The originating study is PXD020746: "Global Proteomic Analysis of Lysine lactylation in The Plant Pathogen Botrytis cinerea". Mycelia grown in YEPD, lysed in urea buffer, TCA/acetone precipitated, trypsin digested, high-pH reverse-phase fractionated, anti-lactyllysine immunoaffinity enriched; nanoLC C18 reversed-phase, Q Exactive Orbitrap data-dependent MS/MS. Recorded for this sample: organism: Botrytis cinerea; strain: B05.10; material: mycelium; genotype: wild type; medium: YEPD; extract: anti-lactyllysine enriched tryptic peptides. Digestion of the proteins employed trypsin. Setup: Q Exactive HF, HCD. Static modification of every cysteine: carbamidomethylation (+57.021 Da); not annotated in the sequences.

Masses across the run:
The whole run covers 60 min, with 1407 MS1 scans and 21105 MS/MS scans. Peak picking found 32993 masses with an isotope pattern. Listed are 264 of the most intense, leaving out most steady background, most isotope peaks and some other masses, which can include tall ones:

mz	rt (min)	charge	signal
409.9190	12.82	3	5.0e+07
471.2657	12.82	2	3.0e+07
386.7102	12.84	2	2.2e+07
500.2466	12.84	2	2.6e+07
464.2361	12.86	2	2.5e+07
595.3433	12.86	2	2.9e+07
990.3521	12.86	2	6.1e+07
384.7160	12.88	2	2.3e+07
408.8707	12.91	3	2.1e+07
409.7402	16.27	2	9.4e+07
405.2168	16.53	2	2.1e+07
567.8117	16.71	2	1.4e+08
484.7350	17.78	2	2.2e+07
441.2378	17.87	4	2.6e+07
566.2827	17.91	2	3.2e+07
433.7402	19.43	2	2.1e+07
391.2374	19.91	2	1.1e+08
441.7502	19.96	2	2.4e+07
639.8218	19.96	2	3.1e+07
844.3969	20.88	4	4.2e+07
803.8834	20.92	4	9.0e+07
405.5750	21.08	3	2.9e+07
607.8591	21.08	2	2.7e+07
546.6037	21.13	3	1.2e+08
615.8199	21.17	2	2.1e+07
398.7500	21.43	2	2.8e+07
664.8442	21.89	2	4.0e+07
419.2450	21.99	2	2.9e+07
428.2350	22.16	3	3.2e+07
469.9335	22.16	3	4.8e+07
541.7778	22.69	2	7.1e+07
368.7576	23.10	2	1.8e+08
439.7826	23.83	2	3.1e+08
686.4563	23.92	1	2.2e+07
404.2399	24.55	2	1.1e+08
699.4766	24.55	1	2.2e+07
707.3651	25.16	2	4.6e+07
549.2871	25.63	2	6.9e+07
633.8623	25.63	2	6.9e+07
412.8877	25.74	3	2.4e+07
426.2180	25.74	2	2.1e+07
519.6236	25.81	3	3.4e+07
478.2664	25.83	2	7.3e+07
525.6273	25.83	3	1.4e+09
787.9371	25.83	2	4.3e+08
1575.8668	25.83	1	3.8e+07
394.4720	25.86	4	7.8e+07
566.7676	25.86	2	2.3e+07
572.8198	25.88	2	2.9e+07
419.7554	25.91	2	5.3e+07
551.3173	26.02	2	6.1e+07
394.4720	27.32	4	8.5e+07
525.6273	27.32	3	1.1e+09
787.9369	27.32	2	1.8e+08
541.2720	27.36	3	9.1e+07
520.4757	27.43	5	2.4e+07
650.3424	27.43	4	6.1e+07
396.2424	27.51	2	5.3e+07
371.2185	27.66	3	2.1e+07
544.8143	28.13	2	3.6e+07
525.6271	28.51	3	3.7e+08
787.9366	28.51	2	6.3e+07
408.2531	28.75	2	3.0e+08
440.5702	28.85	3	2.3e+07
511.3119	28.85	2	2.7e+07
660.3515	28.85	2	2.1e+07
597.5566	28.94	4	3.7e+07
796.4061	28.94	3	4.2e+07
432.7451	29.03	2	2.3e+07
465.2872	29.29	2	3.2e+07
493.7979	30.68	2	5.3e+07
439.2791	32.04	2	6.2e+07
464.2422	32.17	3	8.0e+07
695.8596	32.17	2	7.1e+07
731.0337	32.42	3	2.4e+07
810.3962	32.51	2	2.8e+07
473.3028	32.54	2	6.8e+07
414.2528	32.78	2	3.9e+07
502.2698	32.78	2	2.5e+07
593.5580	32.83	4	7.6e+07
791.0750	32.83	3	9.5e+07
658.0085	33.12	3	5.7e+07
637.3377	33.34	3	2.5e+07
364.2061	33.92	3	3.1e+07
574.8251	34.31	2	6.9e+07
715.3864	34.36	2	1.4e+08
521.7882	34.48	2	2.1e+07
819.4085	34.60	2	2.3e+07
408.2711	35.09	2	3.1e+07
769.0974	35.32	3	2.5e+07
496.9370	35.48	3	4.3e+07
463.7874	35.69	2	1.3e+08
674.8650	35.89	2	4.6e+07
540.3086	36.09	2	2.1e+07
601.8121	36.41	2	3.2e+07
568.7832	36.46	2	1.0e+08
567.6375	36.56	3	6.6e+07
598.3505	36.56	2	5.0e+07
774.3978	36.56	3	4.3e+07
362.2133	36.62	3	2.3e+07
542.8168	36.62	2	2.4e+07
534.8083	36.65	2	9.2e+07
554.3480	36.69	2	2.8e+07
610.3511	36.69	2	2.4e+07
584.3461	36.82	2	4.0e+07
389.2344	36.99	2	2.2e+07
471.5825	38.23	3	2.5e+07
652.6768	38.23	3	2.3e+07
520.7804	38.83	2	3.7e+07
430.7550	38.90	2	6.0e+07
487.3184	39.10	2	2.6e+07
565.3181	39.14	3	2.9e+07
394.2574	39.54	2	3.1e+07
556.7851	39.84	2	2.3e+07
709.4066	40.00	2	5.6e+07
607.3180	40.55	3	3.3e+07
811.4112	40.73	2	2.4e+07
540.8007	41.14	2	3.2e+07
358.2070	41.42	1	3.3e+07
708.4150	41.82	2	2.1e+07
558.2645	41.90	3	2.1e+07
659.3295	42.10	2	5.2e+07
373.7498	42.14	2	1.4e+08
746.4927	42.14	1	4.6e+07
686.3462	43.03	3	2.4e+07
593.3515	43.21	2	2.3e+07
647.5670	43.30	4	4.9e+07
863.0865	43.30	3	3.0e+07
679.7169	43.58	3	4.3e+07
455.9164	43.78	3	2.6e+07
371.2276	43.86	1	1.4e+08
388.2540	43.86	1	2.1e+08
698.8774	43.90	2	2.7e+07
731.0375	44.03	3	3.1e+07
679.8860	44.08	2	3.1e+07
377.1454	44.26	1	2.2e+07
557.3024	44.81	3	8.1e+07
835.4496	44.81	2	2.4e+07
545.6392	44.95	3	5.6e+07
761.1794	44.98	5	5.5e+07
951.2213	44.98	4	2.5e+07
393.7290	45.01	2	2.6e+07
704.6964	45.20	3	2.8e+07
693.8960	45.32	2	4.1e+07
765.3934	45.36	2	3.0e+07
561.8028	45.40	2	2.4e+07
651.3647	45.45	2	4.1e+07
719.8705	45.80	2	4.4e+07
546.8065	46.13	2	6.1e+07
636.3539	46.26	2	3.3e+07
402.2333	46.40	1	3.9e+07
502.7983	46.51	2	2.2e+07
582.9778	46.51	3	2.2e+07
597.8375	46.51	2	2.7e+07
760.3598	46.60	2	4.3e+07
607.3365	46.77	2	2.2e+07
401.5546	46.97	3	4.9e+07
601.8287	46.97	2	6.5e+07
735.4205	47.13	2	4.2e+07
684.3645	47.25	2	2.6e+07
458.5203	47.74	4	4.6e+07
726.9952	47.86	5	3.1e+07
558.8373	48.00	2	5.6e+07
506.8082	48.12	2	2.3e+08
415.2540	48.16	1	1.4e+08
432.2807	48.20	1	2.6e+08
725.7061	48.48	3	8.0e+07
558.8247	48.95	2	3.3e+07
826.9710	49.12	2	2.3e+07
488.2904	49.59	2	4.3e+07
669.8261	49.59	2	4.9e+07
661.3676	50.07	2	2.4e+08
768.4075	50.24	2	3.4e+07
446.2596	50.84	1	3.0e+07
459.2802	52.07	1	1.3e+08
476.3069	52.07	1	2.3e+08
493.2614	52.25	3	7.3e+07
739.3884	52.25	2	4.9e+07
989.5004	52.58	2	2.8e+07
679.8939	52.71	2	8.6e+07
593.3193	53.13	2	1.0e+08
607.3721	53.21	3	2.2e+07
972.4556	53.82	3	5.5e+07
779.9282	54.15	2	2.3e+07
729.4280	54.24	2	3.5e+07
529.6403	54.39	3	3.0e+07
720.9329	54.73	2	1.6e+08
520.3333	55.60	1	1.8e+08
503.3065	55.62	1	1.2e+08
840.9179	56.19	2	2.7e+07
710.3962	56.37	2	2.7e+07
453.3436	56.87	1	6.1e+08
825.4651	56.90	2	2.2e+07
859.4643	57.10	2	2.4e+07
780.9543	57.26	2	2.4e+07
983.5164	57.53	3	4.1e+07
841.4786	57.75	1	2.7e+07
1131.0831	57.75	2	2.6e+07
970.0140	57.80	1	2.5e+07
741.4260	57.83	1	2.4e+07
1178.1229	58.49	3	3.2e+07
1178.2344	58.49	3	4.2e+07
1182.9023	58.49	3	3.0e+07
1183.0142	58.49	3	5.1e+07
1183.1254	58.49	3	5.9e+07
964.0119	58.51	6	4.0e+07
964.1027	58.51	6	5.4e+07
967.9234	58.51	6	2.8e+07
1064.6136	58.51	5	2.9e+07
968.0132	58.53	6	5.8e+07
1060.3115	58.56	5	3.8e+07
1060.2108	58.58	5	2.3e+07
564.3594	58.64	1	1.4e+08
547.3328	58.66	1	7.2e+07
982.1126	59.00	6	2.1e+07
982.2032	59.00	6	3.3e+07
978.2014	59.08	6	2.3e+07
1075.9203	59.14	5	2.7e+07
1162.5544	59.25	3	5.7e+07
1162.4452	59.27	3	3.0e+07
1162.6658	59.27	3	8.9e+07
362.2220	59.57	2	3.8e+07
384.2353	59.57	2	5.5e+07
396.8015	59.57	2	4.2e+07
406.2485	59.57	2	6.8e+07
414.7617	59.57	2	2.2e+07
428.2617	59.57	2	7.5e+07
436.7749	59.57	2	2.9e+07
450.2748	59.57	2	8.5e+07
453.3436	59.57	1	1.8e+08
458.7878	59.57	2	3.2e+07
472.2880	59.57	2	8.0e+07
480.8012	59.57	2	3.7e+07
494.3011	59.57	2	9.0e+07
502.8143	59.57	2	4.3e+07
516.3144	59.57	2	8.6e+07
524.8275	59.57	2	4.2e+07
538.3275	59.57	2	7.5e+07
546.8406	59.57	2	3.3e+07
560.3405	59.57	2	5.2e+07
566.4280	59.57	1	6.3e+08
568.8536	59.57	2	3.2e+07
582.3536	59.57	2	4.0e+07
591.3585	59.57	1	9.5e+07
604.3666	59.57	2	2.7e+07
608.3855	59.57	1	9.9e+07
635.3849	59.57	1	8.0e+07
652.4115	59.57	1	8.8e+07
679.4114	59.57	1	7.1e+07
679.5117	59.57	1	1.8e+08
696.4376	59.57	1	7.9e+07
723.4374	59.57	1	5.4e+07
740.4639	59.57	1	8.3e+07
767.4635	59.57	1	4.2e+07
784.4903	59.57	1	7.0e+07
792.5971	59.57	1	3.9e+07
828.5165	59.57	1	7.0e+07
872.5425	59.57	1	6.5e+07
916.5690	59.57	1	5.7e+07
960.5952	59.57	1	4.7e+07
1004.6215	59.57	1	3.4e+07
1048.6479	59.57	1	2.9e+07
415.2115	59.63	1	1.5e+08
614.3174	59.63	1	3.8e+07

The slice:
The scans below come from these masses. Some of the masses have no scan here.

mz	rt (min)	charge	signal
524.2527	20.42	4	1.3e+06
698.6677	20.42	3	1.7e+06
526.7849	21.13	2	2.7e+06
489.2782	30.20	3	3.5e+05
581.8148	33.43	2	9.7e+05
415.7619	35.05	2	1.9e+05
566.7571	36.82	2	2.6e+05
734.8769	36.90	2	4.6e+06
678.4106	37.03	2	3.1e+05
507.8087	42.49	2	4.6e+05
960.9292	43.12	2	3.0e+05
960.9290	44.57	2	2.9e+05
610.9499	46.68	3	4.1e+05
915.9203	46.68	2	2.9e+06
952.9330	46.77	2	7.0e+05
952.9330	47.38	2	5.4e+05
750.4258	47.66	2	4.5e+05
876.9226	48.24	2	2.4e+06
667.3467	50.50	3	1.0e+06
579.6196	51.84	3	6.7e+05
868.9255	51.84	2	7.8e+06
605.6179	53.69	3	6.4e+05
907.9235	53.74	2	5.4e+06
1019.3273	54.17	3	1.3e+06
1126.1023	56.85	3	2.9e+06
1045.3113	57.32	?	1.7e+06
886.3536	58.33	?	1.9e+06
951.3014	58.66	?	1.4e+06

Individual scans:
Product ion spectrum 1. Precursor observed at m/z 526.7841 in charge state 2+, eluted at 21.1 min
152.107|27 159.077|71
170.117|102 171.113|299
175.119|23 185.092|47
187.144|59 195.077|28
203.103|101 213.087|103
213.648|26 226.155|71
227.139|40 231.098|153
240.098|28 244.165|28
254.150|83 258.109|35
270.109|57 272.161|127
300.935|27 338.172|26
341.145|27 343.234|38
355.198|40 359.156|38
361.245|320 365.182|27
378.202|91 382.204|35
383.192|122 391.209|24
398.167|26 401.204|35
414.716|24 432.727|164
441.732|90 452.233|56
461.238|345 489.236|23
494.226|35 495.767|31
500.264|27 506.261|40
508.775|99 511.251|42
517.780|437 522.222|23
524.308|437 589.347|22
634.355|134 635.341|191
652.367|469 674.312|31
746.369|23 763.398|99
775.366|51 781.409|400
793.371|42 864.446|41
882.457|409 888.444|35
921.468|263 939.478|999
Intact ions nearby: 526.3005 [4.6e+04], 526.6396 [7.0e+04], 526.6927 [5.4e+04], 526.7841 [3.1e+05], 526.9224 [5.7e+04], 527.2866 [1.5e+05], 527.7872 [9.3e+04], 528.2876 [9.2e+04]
Best match: LGTEQYK(hib)K (0.85); other (0.15)
Identified fragments:
159.08 int. GT
171.11 b2
203.10 int. TE-CO
213.09 int. TE-H2O
231.10 int. TE
240.10 int. EQ-H2O
244.17 a3
254.15 b3-H2O
258.11 int. EQ
272.16 b3
341.15 int. TEQ-H2O
343.23 y2-H2O
359.16 int. TEQ
361.25 y2
378.20 int. YK(hib)
382.20 y5-H2O^2
383.19 b4-H2O
391.21 y5^2
401.20 b4
432.73 y6-H2O^2
441.73 y6^2
461.24 y7-H2O^2
506.26 int. QYK(hib)
511.25 b5-H2O
517.78 parent-H2O^2
522.22 int. TEQY
524.31 y3
634.36 y4-H2O
635.34 y4-NH3
652.37 y4
674.31 b6-H2O
763.40 y5-H2O
781.41 y5
864.45 y6-H2O
882.46 y6
888.44 b7-H2O
921.47 y7-H2O
939.48 y7

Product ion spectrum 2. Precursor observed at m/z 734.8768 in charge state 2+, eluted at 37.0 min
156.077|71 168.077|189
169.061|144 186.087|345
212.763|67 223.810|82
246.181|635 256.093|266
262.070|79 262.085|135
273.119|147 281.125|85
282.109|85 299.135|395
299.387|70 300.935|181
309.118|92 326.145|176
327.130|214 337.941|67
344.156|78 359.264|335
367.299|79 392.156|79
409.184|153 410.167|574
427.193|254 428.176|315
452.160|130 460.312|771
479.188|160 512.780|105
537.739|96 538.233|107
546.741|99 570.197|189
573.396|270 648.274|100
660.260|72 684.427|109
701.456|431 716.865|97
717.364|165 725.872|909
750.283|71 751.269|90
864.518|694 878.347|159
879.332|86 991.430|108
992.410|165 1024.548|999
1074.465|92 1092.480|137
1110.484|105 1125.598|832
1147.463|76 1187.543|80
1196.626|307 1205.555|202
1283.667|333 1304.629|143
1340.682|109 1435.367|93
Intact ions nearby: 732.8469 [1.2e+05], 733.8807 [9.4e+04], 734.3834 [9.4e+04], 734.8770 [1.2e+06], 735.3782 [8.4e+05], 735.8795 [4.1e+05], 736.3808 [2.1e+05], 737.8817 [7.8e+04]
Best match: QGSATCYQITLVK (0.99)
Identified fragments:
168.08 b2-H2O
169.06 b2-NH3
186.09 b2
246.18 y2
256.09 b3-NH3
262.09 int. TC
273.12 b3
326.15 b4-H2O
327.13 b4-NH3
344.16 b4
359.26 y3
427.19 b5-H2O
428.18 b5-NH3
452.16 int. CYQ
460.31 y4
512.78 y8^2
573.40 y5
684.43 y6-NH3
701.46 y6
725.87 parent-H2O^2
750.28 b7-H2O
751.27 b7-NH3
864.52 y7
878.35 b8-H2O
879.33 b8-NH3
991.43 b9-H2O
992.41 b9-NH3
1024.55 y8
1092.48 b10-H2O
1110.48 b10
1125.60 y9
1196.63 y10
1205.56 b11-H2O
1283.67 y11
1304.63 b12-H2O
1340.68 y12

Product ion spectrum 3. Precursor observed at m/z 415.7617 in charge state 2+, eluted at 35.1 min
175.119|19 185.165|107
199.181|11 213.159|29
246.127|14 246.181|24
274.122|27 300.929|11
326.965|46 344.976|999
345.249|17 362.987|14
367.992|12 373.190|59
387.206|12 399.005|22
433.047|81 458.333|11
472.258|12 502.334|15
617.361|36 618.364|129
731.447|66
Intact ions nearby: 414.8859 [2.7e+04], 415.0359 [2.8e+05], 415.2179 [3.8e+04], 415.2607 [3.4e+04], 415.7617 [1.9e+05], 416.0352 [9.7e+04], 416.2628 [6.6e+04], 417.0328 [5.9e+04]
Best match: VLCLVVK (0.99)
Identified fragments:
185.17 a2
213.16 b2
246.18 y2
345.25 y3
373.19 b3
387.21 int. LCL
458.33 y4
472.26 int. CLVV
618.36 y5
731.45 y6

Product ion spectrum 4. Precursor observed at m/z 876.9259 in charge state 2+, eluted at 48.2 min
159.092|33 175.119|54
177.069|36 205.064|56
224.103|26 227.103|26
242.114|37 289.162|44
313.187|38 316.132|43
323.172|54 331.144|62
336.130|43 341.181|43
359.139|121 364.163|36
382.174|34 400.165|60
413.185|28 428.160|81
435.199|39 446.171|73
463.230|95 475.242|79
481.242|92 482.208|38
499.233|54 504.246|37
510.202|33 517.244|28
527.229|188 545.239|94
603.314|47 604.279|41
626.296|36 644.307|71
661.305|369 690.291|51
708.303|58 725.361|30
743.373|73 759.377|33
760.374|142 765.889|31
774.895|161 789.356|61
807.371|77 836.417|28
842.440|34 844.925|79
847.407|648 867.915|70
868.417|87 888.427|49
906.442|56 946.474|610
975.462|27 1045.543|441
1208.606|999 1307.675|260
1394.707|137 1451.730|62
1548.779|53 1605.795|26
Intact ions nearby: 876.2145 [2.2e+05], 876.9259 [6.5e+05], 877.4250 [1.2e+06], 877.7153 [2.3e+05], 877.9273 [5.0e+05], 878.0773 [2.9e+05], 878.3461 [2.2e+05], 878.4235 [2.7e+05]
Best match: M(ox)GPGSVYVVSVGEWNR (0.99)
Identified fragments:
159.09 imm. W
175.12 y1
177.07 a2
205.06 b2
224.10 int. PGS-H2O
242.11 int. PGS
289.16 y2
316.13 int. EW
331.14 a4
341.18 int. PGSV
359.14 b4
382.17 b5-CH4SO
428.16 b5-H2O
446.17 b5
475.24 y3
481.24 b6-CH4SO
504.25 int. PGSVY
517.24 a6
527.23 b6-H2O
545.24 b6
603.31 int. PGSVYV
604.28 y4
644.31 b7-CH4SO
661.31 y5
690.29 b7-H2O
708.30 b7
743.37 b8-CH4SO
760.37 y6
765.89 y14-H2O^2
774.90 y14^2
789.36 b8-H2O
807.37 b8
842.44 b9-CH4SO
844.93 parent-CH4SO^2
847.41 y7
867.92 parent-H2O^2
868.42 parent-NH3^2
888.43 b9-H2O
906.44 b9
946.47 y8
975.46 b10-H2O
1045.54 y9
1208.61 y10
1307.68 y11
1394.71 y12
1451.73 y13
1548.78 y14
1605.80 y15

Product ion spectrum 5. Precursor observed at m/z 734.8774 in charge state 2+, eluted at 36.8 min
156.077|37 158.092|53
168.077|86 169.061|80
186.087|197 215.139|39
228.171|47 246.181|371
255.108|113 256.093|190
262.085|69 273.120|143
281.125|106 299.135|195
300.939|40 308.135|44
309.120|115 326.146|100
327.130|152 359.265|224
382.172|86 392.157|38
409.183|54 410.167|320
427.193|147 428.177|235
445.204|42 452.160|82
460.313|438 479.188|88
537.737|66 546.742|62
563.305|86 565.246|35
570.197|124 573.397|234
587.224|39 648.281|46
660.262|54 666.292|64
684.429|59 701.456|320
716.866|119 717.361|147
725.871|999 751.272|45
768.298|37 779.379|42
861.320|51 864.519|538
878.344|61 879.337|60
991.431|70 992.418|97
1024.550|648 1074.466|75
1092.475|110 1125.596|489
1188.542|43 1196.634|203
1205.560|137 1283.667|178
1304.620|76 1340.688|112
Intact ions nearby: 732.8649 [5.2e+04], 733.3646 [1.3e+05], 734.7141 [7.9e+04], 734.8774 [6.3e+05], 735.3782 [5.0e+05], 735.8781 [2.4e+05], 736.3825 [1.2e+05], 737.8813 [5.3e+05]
Same precursor as scan 2 and at about the same time. The peaks in common include scan 2's y5, y6, y7, y8, y9, y10, y11 and y12.
Best match: QGSATCYQITLVK (0.99)
Identified fragments:
158.09 a2
168.08 b2-H2O
169.06 b2-NH3
186.09 b2
215.14 int. IT
228.17 y2-H2O
246.18 y2
255.11 b3-H2O
256.09 b3-NH3
262.09 int. TC
273.12 b3
326.15 b4-H2O
327.13 b4-NH3
359.27 y3
427.19 b5-H2O
428.18 b5-NH3
445.20 b5
452.16 int. CYQ
460.31 y4
563.31 y9^2
565.25 int. CYQI
573.40 y5
587.22 b6-H2O
684.43 y6-NH3
701.46 y6
725.87 parent-H2O^2
751.27 b7-NH3
768.30 b7
864.52 y7
878.34 b8-H2O
879.34 b8-NH3
991.43 b9-H2O
992.42 b9-NH3
1024.55 y8
1092.48 b10-H2O
1125.60 y9
1196.63 y10
1205.56 b11-H2O
1283.67 y11
1304.62 b12-H2O
1340.69 y12

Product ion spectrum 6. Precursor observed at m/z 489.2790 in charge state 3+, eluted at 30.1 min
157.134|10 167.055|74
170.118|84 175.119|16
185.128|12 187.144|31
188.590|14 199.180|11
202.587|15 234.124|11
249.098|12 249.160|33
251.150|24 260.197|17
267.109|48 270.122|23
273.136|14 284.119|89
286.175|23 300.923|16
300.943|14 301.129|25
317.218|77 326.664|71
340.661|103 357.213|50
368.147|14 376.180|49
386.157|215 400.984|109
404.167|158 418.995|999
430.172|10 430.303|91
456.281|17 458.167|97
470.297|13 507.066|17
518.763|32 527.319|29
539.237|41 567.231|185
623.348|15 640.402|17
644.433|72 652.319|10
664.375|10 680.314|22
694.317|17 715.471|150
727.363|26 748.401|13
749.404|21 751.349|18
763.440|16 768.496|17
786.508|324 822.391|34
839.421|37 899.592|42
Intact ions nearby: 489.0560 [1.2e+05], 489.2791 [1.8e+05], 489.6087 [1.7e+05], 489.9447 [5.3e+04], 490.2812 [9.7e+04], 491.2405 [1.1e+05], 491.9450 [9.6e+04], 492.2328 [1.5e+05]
Best match: HEHYLAAK(hib)IGIK (0.90)
Identified fragments:
157.13 int. LA-CO
185.13 int. LA
202.59 b3^2
249.10 b2-H2O
260.20 y2
267.11 b2
273.14 int. HY-CO
284.12 b4^2
286.18 int. AK(hib)
301.13 int. HY
317.22 y3
340.66 b5^2
357.21 int. AAK(hib)
376.18 b6^2
386.16 b3-H2O
404.17 b3
430.17 int. EHY
430.30 y4
456.28 int. AK(hib)IG
470.30 int. LAAK(hib)
518.76 b8^2
539.24 a4
567.23 b4
644.43 y5
652.32 a5
680.31 b5
715.47 y6
751.35 b6
786.51 y7
822.39 b7
899.59 y8

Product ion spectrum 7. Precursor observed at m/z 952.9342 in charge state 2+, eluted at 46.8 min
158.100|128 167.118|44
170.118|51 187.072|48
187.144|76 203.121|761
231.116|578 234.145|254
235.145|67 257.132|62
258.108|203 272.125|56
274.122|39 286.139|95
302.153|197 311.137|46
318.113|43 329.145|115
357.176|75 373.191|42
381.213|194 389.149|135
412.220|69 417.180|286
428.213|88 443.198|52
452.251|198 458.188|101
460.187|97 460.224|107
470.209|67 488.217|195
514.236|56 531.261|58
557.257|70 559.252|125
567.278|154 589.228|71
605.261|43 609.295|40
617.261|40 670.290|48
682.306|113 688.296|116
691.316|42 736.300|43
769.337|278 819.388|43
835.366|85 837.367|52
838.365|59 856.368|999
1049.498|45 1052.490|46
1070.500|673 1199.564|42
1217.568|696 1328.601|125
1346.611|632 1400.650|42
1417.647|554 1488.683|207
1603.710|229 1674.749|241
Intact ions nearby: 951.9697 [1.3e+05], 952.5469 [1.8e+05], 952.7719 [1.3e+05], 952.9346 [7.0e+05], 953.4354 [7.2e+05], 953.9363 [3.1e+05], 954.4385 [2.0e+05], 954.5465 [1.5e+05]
Best match: MVADAAEFK(hib)SSDDAFSK (0.90)
Identified fragments:
187.07 int. AD
203.12 a2
231.12 b2
234.15 y2
235.15 y2 isotope
258.11 int. ADA
272.13 int. AAE
286.14 int. VAD
302.15 b3
329.15 int. ADAA
357.18 int. VADA
381.21 y3
417.18 b4
452.25 y4
460.22 a5
470.21 b5-H2O
488.22 b5
531.26 a6
559.25 b6
567.28 y5
670.29 b7-H2O
682.31 y6
688.30 b7
769.34 y7
835.37 b8
838.37 y8-H2O
856.37 y8
1049.50 b9
1052.49 y9-H2O
1070.50 y9
1199.56 y10-H2O
1217.57 y10
1328.60 y11-H2O
1346.61 y11
1417.65 y12
1488.68 y13
1603.71 y14
1674.75 y15

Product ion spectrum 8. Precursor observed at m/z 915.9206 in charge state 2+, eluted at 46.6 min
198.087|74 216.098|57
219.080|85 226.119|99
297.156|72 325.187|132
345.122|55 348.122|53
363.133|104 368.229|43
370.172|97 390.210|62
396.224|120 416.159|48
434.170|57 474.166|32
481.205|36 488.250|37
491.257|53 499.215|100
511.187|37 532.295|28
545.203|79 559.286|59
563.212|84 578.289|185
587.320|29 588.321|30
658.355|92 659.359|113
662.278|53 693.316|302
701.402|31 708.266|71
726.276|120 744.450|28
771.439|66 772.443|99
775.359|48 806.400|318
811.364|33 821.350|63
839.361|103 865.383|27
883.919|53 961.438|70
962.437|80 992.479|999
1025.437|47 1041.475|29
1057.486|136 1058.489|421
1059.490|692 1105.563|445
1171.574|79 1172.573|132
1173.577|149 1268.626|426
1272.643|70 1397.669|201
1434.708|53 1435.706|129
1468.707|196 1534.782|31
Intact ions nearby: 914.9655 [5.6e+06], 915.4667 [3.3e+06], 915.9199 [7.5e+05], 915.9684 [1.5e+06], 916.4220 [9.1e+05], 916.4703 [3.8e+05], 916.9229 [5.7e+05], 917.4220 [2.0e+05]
Best match: GSAM(ox)AEYIWIDSTGGTR (0.99)
Identified fragments:
198.09 b3-H2O
216.10 b3
219.08 int. AM(ox)
345.12 b4-H2O
348.12 int. M(ox)AE
363.13 b4
370.17 b5-CH4SO
390.21 y4
416.16 b5-H2O
434.17 b5
491.26 y5
499.22 b6-CH4SO
511.19 int. M(ox)AEY
545.20 b6-H2O
563.21 b6
578.29 y6
662.28 b7-CH4SO
693.32 y7
708.27 b7-H2O
726.28 b7
775.36 b8-CH4SO
806.40 y8
811.36 a8
821.35 b8-H2O
839.36 b8
883.92 parent-CH4SO^2
961.44 b9-CH4SO
962.44 b9-CH4SO isotope
992.48 y9
1025.44 b9
1105.56 y10
1268.63 y11
1397.67 y12
1468.71 y13
Likely co-fragmented peptide: APQVYVLPPPEEEMTK, 2+, precursor 914.46. Ions: b3 297.16, b4 396.22, b5 559.29, b6 658.36, b7 771.44, y9 1057.49

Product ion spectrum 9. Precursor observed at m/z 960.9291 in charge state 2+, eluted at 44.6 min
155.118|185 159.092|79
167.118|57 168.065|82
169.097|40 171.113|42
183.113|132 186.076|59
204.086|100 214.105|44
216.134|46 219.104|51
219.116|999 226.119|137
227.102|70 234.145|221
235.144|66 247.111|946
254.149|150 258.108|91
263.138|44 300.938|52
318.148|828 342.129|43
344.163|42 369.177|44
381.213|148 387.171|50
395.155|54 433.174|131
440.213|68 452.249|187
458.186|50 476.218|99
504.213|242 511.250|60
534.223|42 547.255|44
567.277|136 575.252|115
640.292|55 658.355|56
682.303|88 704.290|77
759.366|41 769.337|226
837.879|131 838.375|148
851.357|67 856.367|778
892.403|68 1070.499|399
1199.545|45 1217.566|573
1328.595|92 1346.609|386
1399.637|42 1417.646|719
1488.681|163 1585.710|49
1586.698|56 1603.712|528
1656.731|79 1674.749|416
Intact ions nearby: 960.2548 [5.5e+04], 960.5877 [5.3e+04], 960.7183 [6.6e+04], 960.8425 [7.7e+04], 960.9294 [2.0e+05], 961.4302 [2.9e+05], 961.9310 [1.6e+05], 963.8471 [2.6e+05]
Against scan 7, this peptide measures about 15.99 Da heavier. The peaks in common include that scan's y8, y9, y10, y11, y12, y13, y14 and y15. Shifted by that mass: that scan's b2 to 247.11, b3 to 318.15, b4 to 433.17, b5 to 504.21, b6 to 575.25.
Best match: M(ox)VADAAEFK(hib)SSDDAFSK (0.90)
Identified fragments:
171.11 int. VA
183.11 b2-CH4SO
216.13 y2-H2O
219.12 a2
234.15 y2
247.11 b2
254.15 b3-CH4SO
258.11 int. ADA
318.15 b3
369.18 b4-CH4SO
381.21 y3
433.17 b4
440.21 b5-CH4SO
452.25 y4
476.22 a5
504.21 b5
511.25 b6-CH4SO
547.26 a6
567.28 y5
575.25 b6
640.29 b7-CH4SO
682.30 y6
704.29 b7
769.34 y7
837.88 y15^2
838.38 y15^2 isotope
851.36 b8
856.37 y8
1070.50 y9
1217.57 y10
1328.60 y11-H2O
1346.61 y11
1399.64 y12-H2O
1417.65 y12
1488.68 y13
1585.71 y14-H2O
1603.71 y14
1656.73 y15-H2O
1674.75 y15

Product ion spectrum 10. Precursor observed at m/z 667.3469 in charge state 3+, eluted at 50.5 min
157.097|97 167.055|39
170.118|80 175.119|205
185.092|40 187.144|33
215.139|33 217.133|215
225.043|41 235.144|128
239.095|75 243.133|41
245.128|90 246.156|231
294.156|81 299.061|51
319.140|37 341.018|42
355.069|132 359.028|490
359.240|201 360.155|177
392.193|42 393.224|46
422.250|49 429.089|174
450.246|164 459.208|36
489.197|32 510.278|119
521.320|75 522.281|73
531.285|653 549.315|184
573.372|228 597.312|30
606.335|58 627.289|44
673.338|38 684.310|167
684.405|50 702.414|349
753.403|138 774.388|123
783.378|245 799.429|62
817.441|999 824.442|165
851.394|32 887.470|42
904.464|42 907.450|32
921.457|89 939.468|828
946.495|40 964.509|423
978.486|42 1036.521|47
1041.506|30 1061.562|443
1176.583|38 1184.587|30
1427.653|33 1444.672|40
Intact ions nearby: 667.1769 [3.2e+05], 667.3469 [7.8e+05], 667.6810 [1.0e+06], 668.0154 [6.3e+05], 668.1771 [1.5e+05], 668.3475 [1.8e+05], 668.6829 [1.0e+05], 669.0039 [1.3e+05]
Best match: GVVGHVGFADPFDEK(hib)IAR (0.90)
Identified fragments:
157.10 b2
175.12 y1
217.13 int. PF-CO
245.13 int. PF
246.16 y2
294.16 int. VGH
359.24 y3
360.16 int. DPF
393.22 int. VVGH
422.25 a5
450.25 b5
459.21 int. DEK(hib)
489.20 int. PFDE
521.32 a6
522.28 y8-H2O^2
531.29 y8^2
549.32 b6
573.37 y4
606.34 b7
684.41 y5-H2O
702.41 y5
753.40 b8
799.43 y6-H2O
817.44 y6
824.44 b9
921.46 b10-H2O
939.47 b10
946.50 y7-H2O
964.51 y7
1036.52 b11
1061.56 y8
1176.58 y9
1427.65 b14

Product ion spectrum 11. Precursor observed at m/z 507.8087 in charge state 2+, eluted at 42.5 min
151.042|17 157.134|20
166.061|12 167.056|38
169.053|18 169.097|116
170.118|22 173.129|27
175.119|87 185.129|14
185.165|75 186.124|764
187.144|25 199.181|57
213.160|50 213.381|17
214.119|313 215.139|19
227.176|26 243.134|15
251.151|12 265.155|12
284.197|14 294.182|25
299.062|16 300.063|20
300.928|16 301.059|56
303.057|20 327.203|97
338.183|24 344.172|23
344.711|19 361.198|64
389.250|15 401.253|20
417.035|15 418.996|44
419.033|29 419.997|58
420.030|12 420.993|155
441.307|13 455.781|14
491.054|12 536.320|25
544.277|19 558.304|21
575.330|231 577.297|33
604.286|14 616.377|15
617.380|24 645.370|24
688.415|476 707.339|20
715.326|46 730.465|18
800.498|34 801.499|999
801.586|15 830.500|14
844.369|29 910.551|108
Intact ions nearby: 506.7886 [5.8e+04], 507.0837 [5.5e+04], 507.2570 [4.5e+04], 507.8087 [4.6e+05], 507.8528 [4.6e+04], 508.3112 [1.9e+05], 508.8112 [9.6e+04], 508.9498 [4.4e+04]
Best match: NVIIK(hib)WR (0.90)
Identified fragments:
175.12 y1
185.17 int. VI-CO
186.12 a2
199.18 int. II-CO
213.16 int. VI
214.12 b2
227.18 int. II
327.20 b3
344.17 y2-NH3
344.71 y4^2
361.20 y2
401.25 y5^2
441.31 int. IIK(hib)
558.30 y3-NH3
575.33 y3
688.42 y4
801.50 y5

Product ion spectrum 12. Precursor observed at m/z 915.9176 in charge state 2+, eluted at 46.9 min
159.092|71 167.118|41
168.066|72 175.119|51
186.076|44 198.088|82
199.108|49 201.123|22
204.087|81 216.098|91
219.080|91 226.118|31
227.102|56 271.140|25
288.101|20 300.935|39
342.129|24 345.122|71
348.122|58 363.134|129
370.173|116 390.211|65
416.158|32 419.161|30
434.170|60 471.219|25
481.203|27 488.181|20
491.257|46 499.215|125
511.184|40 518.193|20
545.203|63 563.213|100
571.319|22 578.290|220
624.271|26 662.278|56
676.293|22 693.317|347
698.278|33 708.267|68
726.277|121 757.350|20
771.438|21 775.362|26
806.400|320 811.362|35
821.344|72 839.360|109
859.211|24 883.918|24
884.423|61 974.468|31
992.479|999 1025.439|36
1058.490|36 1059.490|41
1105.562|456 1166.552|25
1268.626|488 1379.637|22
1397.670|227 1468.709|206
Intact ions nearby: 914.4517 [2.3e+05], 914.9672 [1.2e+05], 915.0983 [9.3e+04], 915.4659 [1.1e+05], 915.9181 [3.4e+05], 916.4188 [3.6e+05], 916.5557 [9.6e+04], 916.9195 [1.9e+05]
The same precursor as scan 8 and at about the same time. The peaks in common include that scan's y6, y7, y8, y9, y10, y11, y12 and y13.
Best match: GSAM(ox)AEYIWIDSTGGTR (0.99)
Identified fragments:
159.09 imm. W
175.12 y1
198.09 b3-H2O
216.10 b3
219.08 int. AM(ox)
345.12 b4-H2O
348.12 int. M(ox)AE
363.13 b4
370.17 b5-CH4SO
390.21 y4
416.16 b5-H2O
419.16 int. AM(ox)AE
434.17 b5
491.26 y5
499.22 b6-CH4SO
511.18 int. M(ox)AEY
545.20 b6-H2O
563.21 b6
578.29 y6
662.28 b7-CH4SO
676.29 y7-NH3
693.32 y7
698.28 a7
708.27 b7-H2O
726.28 b7
775.36 b8-CH4SO
806.40 y8
811.36 a8
821.34 b8-H2O
839.36 b8
883.92 parent-CH4SO^2
974.47 y9-H2O
992.48 y9
1025.44 b9
1105.56 y10
1268.63 y11
1397.67 y12
1468.71 y13

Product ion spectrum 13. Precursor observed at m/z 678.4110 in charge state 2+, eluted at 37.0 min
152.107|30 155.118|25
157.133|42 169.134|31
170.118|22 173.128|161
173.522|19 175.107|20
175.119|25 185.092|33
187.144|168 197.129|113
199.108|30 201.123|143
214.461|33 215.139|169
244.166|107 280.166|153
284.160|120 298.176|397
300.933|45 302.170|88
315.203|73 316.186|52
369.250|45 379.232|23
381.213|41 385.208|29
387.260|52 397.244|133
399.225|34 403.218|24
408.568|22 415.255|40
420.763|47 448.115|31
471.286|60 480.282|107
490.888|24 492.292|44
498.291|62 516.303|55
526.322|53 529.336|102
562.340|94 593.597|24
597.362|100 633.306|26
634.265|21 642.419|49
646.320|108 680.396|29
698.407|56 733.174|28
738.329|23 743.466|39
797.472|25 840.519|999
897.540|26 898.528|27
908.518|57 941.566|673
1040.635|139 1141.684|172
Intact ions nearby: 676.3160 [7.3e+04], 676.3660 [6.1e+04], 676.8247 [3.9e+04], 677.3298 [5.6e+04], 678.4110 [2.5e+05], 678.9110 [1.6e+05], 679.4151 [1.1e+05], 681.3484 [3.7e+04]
Best match: LTTVTPTIK(hib)APK (0.90)
Identified fragments:
173.13 int. TV-CO
187.14 a2
197.13 b2-H2O
199.11 int. TP
201.12 int. TV
215.14 b2
244.17 y2
284.16 int. TTV-H2O
298.18 b3-H2O
302.17 int. TTV
315.20 y3
316.19 b3
387.26 a4
397.24 b4-H2O
399.23 int. TVTP
403.22 int. TTVT
415.26 b4
420.76 y7^2
471.29 y8^2
498.29 b5-H2O
516.30 b5
526.32 int. PTIK(hib)
529.34 y4
562.34 y10-H2O^2
597.36 int. PTIK(hib)A
642.42 y5
743.47 y6
840.52 y7
941.57 y8
1040.64 y9
1141.68 y10

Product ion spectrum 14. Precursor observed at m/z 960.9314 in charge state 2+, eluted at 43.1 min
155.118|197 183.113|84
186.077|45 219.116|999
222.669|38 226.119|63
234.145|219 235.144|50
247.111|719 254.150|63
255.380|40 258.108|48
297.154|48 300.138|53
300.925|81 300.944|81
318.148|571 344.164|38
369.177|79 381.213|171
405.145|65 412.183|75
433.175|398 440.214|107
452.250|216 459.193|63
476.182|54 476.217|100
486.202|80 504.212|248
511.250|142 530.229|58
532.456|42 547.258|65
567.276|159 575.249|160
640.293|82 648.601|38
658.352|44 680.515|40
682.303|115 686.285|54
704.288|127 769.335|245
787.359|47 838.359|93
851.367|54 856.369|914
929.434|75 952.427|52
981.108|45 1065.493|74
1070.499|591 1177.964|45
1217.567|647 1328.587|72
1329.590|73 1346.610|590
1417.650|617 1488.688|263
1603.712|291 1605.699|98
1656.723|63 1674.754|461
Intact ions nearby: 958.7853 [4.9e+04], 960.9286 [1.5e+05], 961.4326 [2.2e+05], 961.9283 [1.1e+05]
Same precursor as scan 9, but 2 min earlier. Shared peaks include scan 9's y8, y9, y10, y11, y12, y13, y14 and y15.
Best match: M(ox)VADAAEFK(hib)SSDDAFSK (0.90)
Identified fragments:
183.11 b2-CH4SO
219.12 a2
234.15 y2
247.11 b2
254.15 b3-CH4SO
258.11 int. ADA
300.14 b3-H2O
318.15 b3
369.18 b4-CH4SO
381.21 y3
433.18 b4
440.21 b5-CH4SO
452.25 y4
476.22 a5
486.20 b5-H2O
504.21 b5
511.25 b6-CH4SO
547.26 a6
567.28 y5
575.25 b6
640.29 b7-CH4SO
682.30 y6
686.29 b7-H2O
704.29 b7
769.34 y7
787.36 b8-CH4SO
838.36 y8-H2O
851.37 b8
856.37 y8
1065.49 b9
1070.50 y9
1217.57 y10
1329.59 y11-NH3
1346.61 y11
1417.65 y12
1488.69 y13
1603.71 y14
1656.72 y15-H2O
1674.75 y15

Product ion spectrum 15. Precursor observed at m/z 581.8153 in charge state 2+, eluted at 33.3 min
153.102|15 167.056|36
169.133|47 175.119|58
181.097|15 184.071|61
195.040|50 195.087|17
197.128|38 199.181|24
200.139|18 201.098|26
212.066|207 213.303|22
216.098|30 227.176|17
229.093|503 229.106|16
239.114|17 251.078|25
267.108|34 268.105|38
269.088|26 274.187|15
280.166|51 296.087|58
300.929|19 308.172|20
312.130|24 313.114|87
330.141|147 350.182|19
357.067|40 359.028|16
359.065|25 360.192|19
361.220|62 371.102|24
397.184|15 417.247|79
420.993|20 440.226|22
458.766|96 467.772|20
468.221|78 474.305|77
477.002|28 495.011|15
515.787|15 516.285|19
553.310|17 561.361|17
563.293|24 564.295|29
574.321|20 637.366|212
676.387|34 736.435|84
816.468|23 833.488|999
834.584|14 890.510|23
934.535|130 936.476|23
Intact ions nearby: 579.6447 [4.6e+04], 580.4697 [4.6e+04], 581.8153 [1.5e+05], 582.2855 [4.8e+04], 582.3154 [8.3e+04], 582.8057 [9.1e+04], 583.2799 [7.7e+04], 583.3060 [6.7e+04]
Best match: NNTPVYLSVR (0.99)
Identified fragments:
169.13 int. PV-CO
175.12 y1
197.13 int. PV
201.10 a2
212.07 b2-NH3
216.10 int. NT
229.09 b2
274.19 y2
312.13 b3-H2O
313.11 b3-NH3
330.14 b3
360.19 int. PVY
361.22 y3
417.25 y7^2
458.77 y8-H2O^2
467.77 y8^2
474.31 y4
515.79 y9-H2O^2
516.29 y9-NH3^2
637.37 y5
736.44 y6
816.47 y7-NH3
833.49 y7
934.54 y8

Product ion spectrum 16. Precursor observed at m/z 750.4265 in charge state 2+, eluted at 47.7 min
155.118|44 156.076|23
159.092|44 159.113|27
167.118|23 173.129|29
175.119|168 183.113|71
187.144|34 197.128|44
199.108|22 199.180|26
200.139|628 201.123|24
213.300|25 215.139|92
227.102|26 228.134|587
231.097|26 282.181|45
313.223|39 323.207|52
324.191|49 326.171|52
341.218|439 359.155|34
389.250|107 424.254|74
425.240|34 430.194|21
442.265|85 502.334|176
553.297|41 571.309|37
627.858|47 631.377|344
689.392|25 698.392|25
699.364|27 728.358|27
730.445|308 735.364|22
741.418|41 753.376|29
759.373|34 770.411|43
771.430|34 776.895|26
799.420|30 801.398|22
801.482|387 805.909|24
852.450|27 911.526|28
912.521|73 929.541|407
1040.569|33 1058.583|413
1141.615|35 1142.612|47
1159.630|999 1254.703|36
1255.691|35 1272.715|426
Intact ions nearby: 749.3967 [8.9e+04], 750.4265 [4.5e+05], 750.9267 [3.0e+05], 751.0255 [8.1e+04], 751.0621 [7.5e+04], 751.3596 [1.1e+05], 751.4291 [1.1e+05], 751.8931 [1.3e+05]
Best match: NLLTEQAVELK(hib)R (0.90)
Identified fragments:
175.12 y1
187.14 int. LT-CO
197.13 int. LT-H2O
200.14 a2
215.14 int. LT
228.13 b2
231.10 int. TE
313.22 a3
323.21 b3-H2O
324.19 b3-NH3
341.22 b3
359.16 int. TEQ
389.25 y2
424.25 b4-H2O
425.24 b4-NH3
430.19 int. TEQA
442.27 b4
502.33 y3
553.30 b5-H2O
571.31 b5
627.86 y10-H2O^2
631.38 y4
699.36 b6
730.45 y5
741.42 parent-H2O^2
753.38 b7-NH3
770.41 b7
801.48 y6
852.45 b8-NH3
911.53 y7-H2O
912.52 y7-NH3
929.54 y7
1040.57 y8-H2O
1058.58 y8
1141.62 y9-H2O
1142.61 y9-NH3
1159.63 y9
1254.70 y10-H2O
1255.69 y10-NH3
1272.72 y10

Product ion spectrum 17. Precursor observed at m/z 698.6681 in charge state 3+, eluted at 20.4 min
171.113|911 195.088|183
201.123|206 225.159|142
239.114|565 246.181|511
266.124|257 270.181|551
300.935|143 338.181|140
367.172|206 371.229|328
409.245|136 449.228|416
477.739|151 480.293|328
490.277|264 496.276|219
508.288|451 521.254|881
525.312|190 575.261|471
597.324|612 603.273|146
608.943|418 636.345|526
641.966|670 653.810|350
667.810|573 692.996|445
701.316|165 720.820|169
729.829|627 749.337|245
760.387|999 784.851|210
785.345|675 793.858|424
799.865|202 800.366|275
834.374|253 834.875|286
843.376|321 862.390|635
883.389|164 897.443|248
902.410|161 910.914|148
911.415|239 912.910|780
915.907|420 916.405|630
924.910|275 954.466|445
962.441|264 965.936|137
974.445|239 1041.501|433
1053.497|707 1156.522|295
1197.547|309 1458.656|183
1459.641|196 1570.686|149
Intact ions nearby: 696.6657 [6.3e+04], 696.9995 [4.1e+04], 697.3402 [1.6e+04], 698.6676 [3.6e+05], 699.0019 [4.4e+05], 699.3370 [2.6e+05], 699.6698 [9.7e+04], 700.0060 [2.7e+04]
Best match: GIVTHQGSSADSGHYTSYVK (0.99)
Identified fragments:
171.11 b2
195.09 int. GH
201.12 int. VT
239.11 int. TH
246.18 y2
266.12 int. HQ
270.18 b3
338.18 b7-H2O^2
367.17 int. THQ
371.23 b4
409.25 y3
449.23 y7^2
477.74 y8^2
480.29 a5
490.28 b5-H2O
496.28 y4
508.29 b5
521.25 y9^2
597.32 y5
608.94 y17^3
636.35 b6
641.97 y18^3
667.81 b14^2
693.00 parent-NH3^3
701.32 y13^2
720.82 y14-H2O^2
729.83 y14^2
749.34 b15^2
760.39 y6
784.85 y15-H2O^2
785.35 y15-NH3^2
793.86 y15^2
799.87 b16^2
800.37 b16^2 isotope
834.37 b17-H2O^2
834.88 b17-H2O^2 isotope
843.38 b17^2
862.39 y16^2
897.44 y7
912.91 y17^2
915.91 b18-H2O^2
916.41 b18-NH3^2
924.91 b18^2
954.47 y8
962.44 y18^2
965.94 b19-NH3^2
974.45 b19^2
1041.50 y9
1053.50 b11
1156.52 y10
1197.55 b13
1458.66 y14

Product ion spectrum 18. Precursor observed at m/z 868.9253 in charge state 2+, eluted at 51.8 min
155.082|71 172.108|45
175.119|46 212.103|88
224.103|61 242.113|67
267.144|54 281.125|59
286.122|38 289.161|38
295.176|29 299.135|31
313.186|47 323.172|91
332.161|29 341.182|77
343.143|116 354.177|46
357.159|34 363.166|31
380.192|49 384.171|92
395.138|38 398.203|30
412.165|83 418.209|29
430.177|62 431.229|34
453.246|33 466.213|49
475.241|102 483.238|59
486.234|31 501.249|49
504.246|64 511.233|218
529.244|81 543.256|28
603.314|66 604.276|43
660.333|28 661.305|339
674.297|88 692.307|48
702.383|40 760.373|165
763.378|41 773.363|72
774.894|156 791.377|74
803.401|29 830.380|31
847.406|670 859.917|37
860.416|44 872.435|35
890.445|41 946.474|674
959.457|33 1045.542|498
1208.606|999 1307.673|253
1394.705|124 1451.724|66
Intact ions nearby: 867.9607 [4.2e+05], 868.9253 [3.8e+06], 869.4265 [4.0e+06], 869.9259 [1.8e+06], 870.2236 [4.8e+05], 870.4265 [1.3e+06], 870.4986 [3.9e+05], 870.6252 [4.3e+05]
Compared with scan 4, this peptide measures about 16.00 Da lighter. Recurring here: that scan's y7, y8, y9, y10, y11, y12, y13 and y14^2. Shifted by that mass: scan 4's b4 to 343.14, b5 to 430.18, b6 to 529.24, b7 to 692.31, b8 to 791.38.
Best match: MGPGSVYVVSVGEWNR (0.99)
Identified fragments:
155.08 int. GP
175.12 y1
212.10 int. GPG
224.10 int. PGS-H2O
242.11 int. PGS
286.12 b3
289.16 y2
299.14 int. GPGS
341.18 int. PGSV
343.14 b4
412.17 b5-H2O
430.18 b5
475.24 y3
501.25 a6
504.25 int. PGSVY
511.23 b6-H2O
529.24 b6
603.31 int. PGSVYV
661.31 y5
674.30 b7-H2O
692.31 b7
760.37 y6
763.38 a8
773.36 b8-H2O
774.89 y14^2
791.38 b8
803.40 y15^2
830.38 y7-NH3
847.41 y7
859.92 parent-H2O^2
860.42 parent-NH3^2
872.44 b9-H2O
890.45 b9
946.47 y8
959.46 b10-H2O
1045.54 y9
1208.61 y10
1307.67 y11
1394.71 y12
1451.72 y13

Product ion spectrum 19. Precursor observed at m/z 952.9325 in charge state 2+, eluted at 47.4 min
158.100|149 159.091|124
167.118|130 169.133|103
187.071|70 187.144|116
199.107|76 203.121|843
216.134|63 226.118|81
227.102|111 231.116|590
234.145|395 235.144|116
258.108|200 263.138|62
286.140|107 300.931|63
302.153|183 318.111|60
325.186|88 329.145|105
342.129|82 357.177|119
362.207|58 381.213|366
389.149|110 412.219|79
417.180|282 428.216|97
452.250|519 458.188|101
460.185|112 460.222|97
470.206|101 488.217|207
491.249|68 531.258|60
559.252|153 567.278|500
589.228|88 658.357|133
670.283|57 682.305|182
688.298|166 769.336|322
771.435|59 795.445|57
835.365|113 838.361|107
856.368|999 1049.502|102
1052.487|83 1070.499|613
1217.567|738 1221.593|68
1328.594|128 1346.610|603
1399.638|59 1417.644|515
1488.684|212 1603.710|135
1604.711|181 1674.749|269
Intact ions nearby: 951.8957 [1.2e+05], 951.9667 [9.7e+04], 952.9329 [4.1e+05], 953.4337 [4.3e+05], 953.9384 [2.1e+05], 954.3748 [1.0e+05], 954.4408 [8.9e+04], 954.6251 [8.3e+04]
Same precursor as scan 7. Recurring here: scan 7's y8, y9, y10, y11, y12, y13, y14 and y15.
Best match: MVADAAEFK(hib)SSDDAFSK (0.90)
Identified fragments:
187.07 int. AD
203.12 a2
216.13 y2-H2O
231.12 b2
234.15 y2
258.11 int. ADA
286.14 int. VAD
302.15 b3
329.15 int. ADAA
357.18 int. VADA
362.21 int. FK(hib)
381.21 y3
417.18 b4
452.25 y4
460.22 a5
470.21 b5-H2O
488.22 b5
491.25 int. EFK(hib)
531.26 a6
559.25 b6
567.28 y5
670.28 b7-H2O
682.31 y6
688.30 b7
769.34 y7
835.37 b8
838.36 y8-H2O
856.37 y8
1049.50 b9
1052.49 y9-H2O
1070.50 y9
1217.57 y10
1328.59 y11-H2O
1346.61 y11
1399.64 y12-H2O
1417.64 y12
1488.68 y13
1603.71 y14
1604.71 y14 isotope
1674.75 y15

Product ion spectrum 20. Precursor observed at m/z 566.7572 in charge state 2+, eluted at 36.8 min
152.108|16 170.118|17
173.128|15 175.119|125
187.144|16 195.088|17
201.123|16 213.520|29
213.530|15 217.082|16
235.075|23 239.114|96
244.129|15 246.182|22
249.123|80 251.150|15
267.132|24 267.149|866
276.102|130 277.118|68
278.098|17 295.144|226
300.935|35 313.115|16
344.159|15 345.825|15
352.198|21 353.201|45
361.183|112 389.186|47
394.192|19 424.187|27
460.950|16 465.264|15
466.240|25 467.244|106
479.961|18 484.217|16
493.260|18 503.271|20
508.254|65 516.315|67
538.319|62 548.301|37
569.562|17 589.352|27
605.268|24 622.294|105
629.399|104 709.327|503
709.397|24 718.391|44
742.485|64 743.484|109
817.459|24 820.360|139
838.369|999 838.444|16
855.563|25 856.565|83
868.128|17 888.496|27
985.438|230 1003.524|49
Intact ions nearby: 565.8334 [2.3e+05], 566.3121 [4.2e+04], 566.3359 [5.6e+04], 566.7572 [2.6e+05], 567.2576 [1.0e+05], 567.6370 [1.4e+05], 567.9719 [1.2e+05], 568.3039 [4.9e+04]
Best match: FFESNFGER (0.98)
Identified fragments:
175.12 y1
217.08 int. ES
249.12 int. FE-CO
267.15 a2
277.12 int. FE
295.14 b2
344.16 y3-NH3
361.18 y3
424.19 b3
484.22 y8-H2O^2
508.25 y4
605.27 y5-NH3
622.29 y5
709.33 y6
820.36 y7-H2O
838.37 y7
985.44 y8

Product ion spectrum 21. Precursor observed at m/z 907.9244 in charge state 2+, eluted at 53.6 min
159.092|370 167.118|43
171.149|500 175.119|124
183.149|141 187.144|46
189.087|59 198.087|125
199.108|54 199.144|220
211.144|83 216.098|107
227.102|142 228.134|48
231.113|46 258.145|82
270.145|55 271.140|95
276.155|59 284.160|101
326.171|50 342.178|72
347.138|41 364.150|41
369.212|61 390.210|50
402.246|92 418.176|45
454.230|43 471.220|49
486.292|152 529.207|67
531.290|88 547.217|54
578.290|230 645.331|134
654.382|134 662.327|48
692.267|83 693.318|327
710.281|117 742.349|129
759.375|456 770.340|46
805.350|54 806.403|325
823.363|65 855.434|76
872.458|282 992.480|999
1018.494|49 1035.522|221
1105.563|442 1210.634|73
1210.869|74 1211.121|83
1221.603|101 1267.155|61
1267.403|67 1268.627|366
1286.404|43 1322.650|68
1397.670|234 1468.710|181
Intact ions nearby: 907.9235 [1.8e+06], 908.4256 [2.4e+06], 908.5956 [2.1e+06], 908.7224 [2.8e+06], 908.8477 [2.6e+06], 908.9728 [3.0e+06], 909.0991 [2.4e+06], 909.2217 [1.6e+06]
Relative to scan 12, the neutral mass is about 15.99 Da lighter. The peaks in common include scan 12's y6, y7, y8, y9, y10, y11, y12 and y13. Shifted by that mass: scan 12's b4 to 347.14, b5 to 418.18, b6 to 547.22, b7 to 710.28, b8 to 823.36.
Best match: GSAMAEYIWIDSTGGTR (0.99)
Identified fragments:
159.09 imm. W
175.12 y1
189.09 int. ST
198.09 b3-H2O
216.10 b3
347.14 b4
364.15 int. AEY
390.21 y4
418.18 b5
529.21 b6-H2O
547.22 b6
578.29 y6
692.27 b7-H2O
693.32 y7
710.28 b7
805.35 b8-H2O
806.40 y8
823.36 b8
992.48 y9
1105.56 y10
1268.63 y11
1397.67 y12
1468.71 y13

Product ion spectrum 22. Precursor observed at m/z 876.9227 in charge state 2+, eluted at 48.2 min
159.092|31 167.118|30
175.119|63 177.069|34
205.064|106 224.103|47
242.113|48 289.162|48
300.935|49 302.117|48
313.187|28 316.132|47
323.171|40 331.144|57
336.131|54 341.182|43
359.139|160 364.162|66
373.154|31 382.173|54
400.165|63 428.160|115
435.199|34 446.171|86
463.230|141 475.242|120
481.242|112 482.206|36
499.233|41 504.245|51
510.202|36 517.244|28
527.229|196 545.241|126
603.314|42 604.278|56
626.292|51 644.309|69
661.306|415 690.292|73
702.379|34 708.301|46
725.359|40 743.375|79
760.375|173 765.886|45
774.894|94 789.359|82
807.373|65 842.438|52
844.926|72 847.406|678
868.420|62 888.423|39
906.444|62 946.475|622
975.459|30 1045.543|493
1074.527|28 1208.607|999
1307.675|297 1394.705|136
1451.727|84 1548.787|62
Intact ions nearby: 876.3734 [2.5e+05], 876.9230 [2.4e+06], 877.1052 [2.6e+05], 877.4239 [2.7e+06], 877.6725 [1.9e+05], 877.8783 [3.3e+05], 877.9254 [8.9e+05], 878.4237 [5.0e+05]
Same precursor as scan 4 and at about the same time. Recurring here: that scan's y8, y9, y10, y11, y12, y13, y14 and y14^2.
Best match: M(ox)GPGSVYVVSVGEWNR (0.99)
Identified fragments:
159.09 imm. W
175.12 y1
177.07 a2
205.06 b2
224.10 int. PGS-H2O
242.11 int. PGS
289.16 y2
302.12 b3
316.13 int. EW
331.14 a4
341.18 int. PGSV
359.14 b4
382.17 b5-CH4SO
428.16 b5-H2O
446.17 b5
475.24 y3
481.24 b6-CH4SO
504.25 int. PGSVY
517.24 a6
527.23 b6-H2O
545.24 b6
603.31 int. PGSVYV
604.28 y4
644.31 b7-CH4SO
661.31 y5
690.29 b7-H2O
708.30 b7
743.38 b8-CH4SO
760.38 y6
765.89 y14-H2O^2
774.89 y14^2
789.36 b8-H2O
807.37 b8
842.44 b9-CH4SO
844.93 parent-CH4SO^2
847.41 y7
888.42 b9-H2O
906.44 b9
946.48 y8
975.46 b10-H2O
1045.54 y9
1074.53 b11-H2O
1208.61 y10
1307.68 y11
1394.71 y12
1451.73 y13
1548.79 y14

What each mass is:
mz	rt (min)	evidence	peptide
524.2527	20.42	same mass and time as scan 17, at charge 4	GIVTHQGSSADSGHYTSYVK
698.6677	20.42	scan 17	GIVTHQGSSADSGHYTSYVK
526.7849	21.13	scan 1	LGTEQYK(hib)K
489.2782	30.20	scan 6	HEHYLAAK(hib)IGIK
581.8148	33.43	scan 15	NNTPVYLSVR
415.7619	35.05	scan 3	VLCLVVK
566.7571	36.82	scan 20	FFESNFGER
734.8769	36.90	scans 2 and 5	QGSATCYQITLVK
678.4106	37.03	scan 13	LTTVTPTIK(hib)APK
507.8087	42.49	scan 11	NVIIK(hib)WR
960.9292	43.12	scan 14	M(ox)VADAAEFK(hib)SSDDAFSK
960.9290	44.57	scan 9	M(ox)VADAAEFK(hib)SSDDAFSK
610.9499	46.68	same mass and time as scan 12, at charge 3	GSAM(ox)AEYIWIDSTGGTR
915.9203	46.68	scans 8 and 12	GSAM(ox)AEYIWIDSTGGTR
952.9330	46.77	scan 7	MVADAAEFK(hib)SSDDAFSK
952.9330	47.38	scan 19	MVADAAEFK(hib)SSDDAFSK
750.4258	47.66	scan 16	NLLTEQAVELK(hib)R
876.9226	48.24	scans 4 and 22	M(ox)GPGSVYVVSVGEWNR
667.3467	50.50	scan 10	GVVGHVGFADPFDEK(hib)IAR
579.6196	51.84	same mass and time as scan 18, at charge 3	MGPGSVYVVSVGEWNR
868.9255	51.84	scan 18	MGPGSVYVVSVGEWNR
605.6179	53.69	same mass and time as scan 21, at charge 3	GSAMAEYIWIDSTGGTR
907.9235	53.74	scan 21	GSAMAEYIWIDSTGGTR
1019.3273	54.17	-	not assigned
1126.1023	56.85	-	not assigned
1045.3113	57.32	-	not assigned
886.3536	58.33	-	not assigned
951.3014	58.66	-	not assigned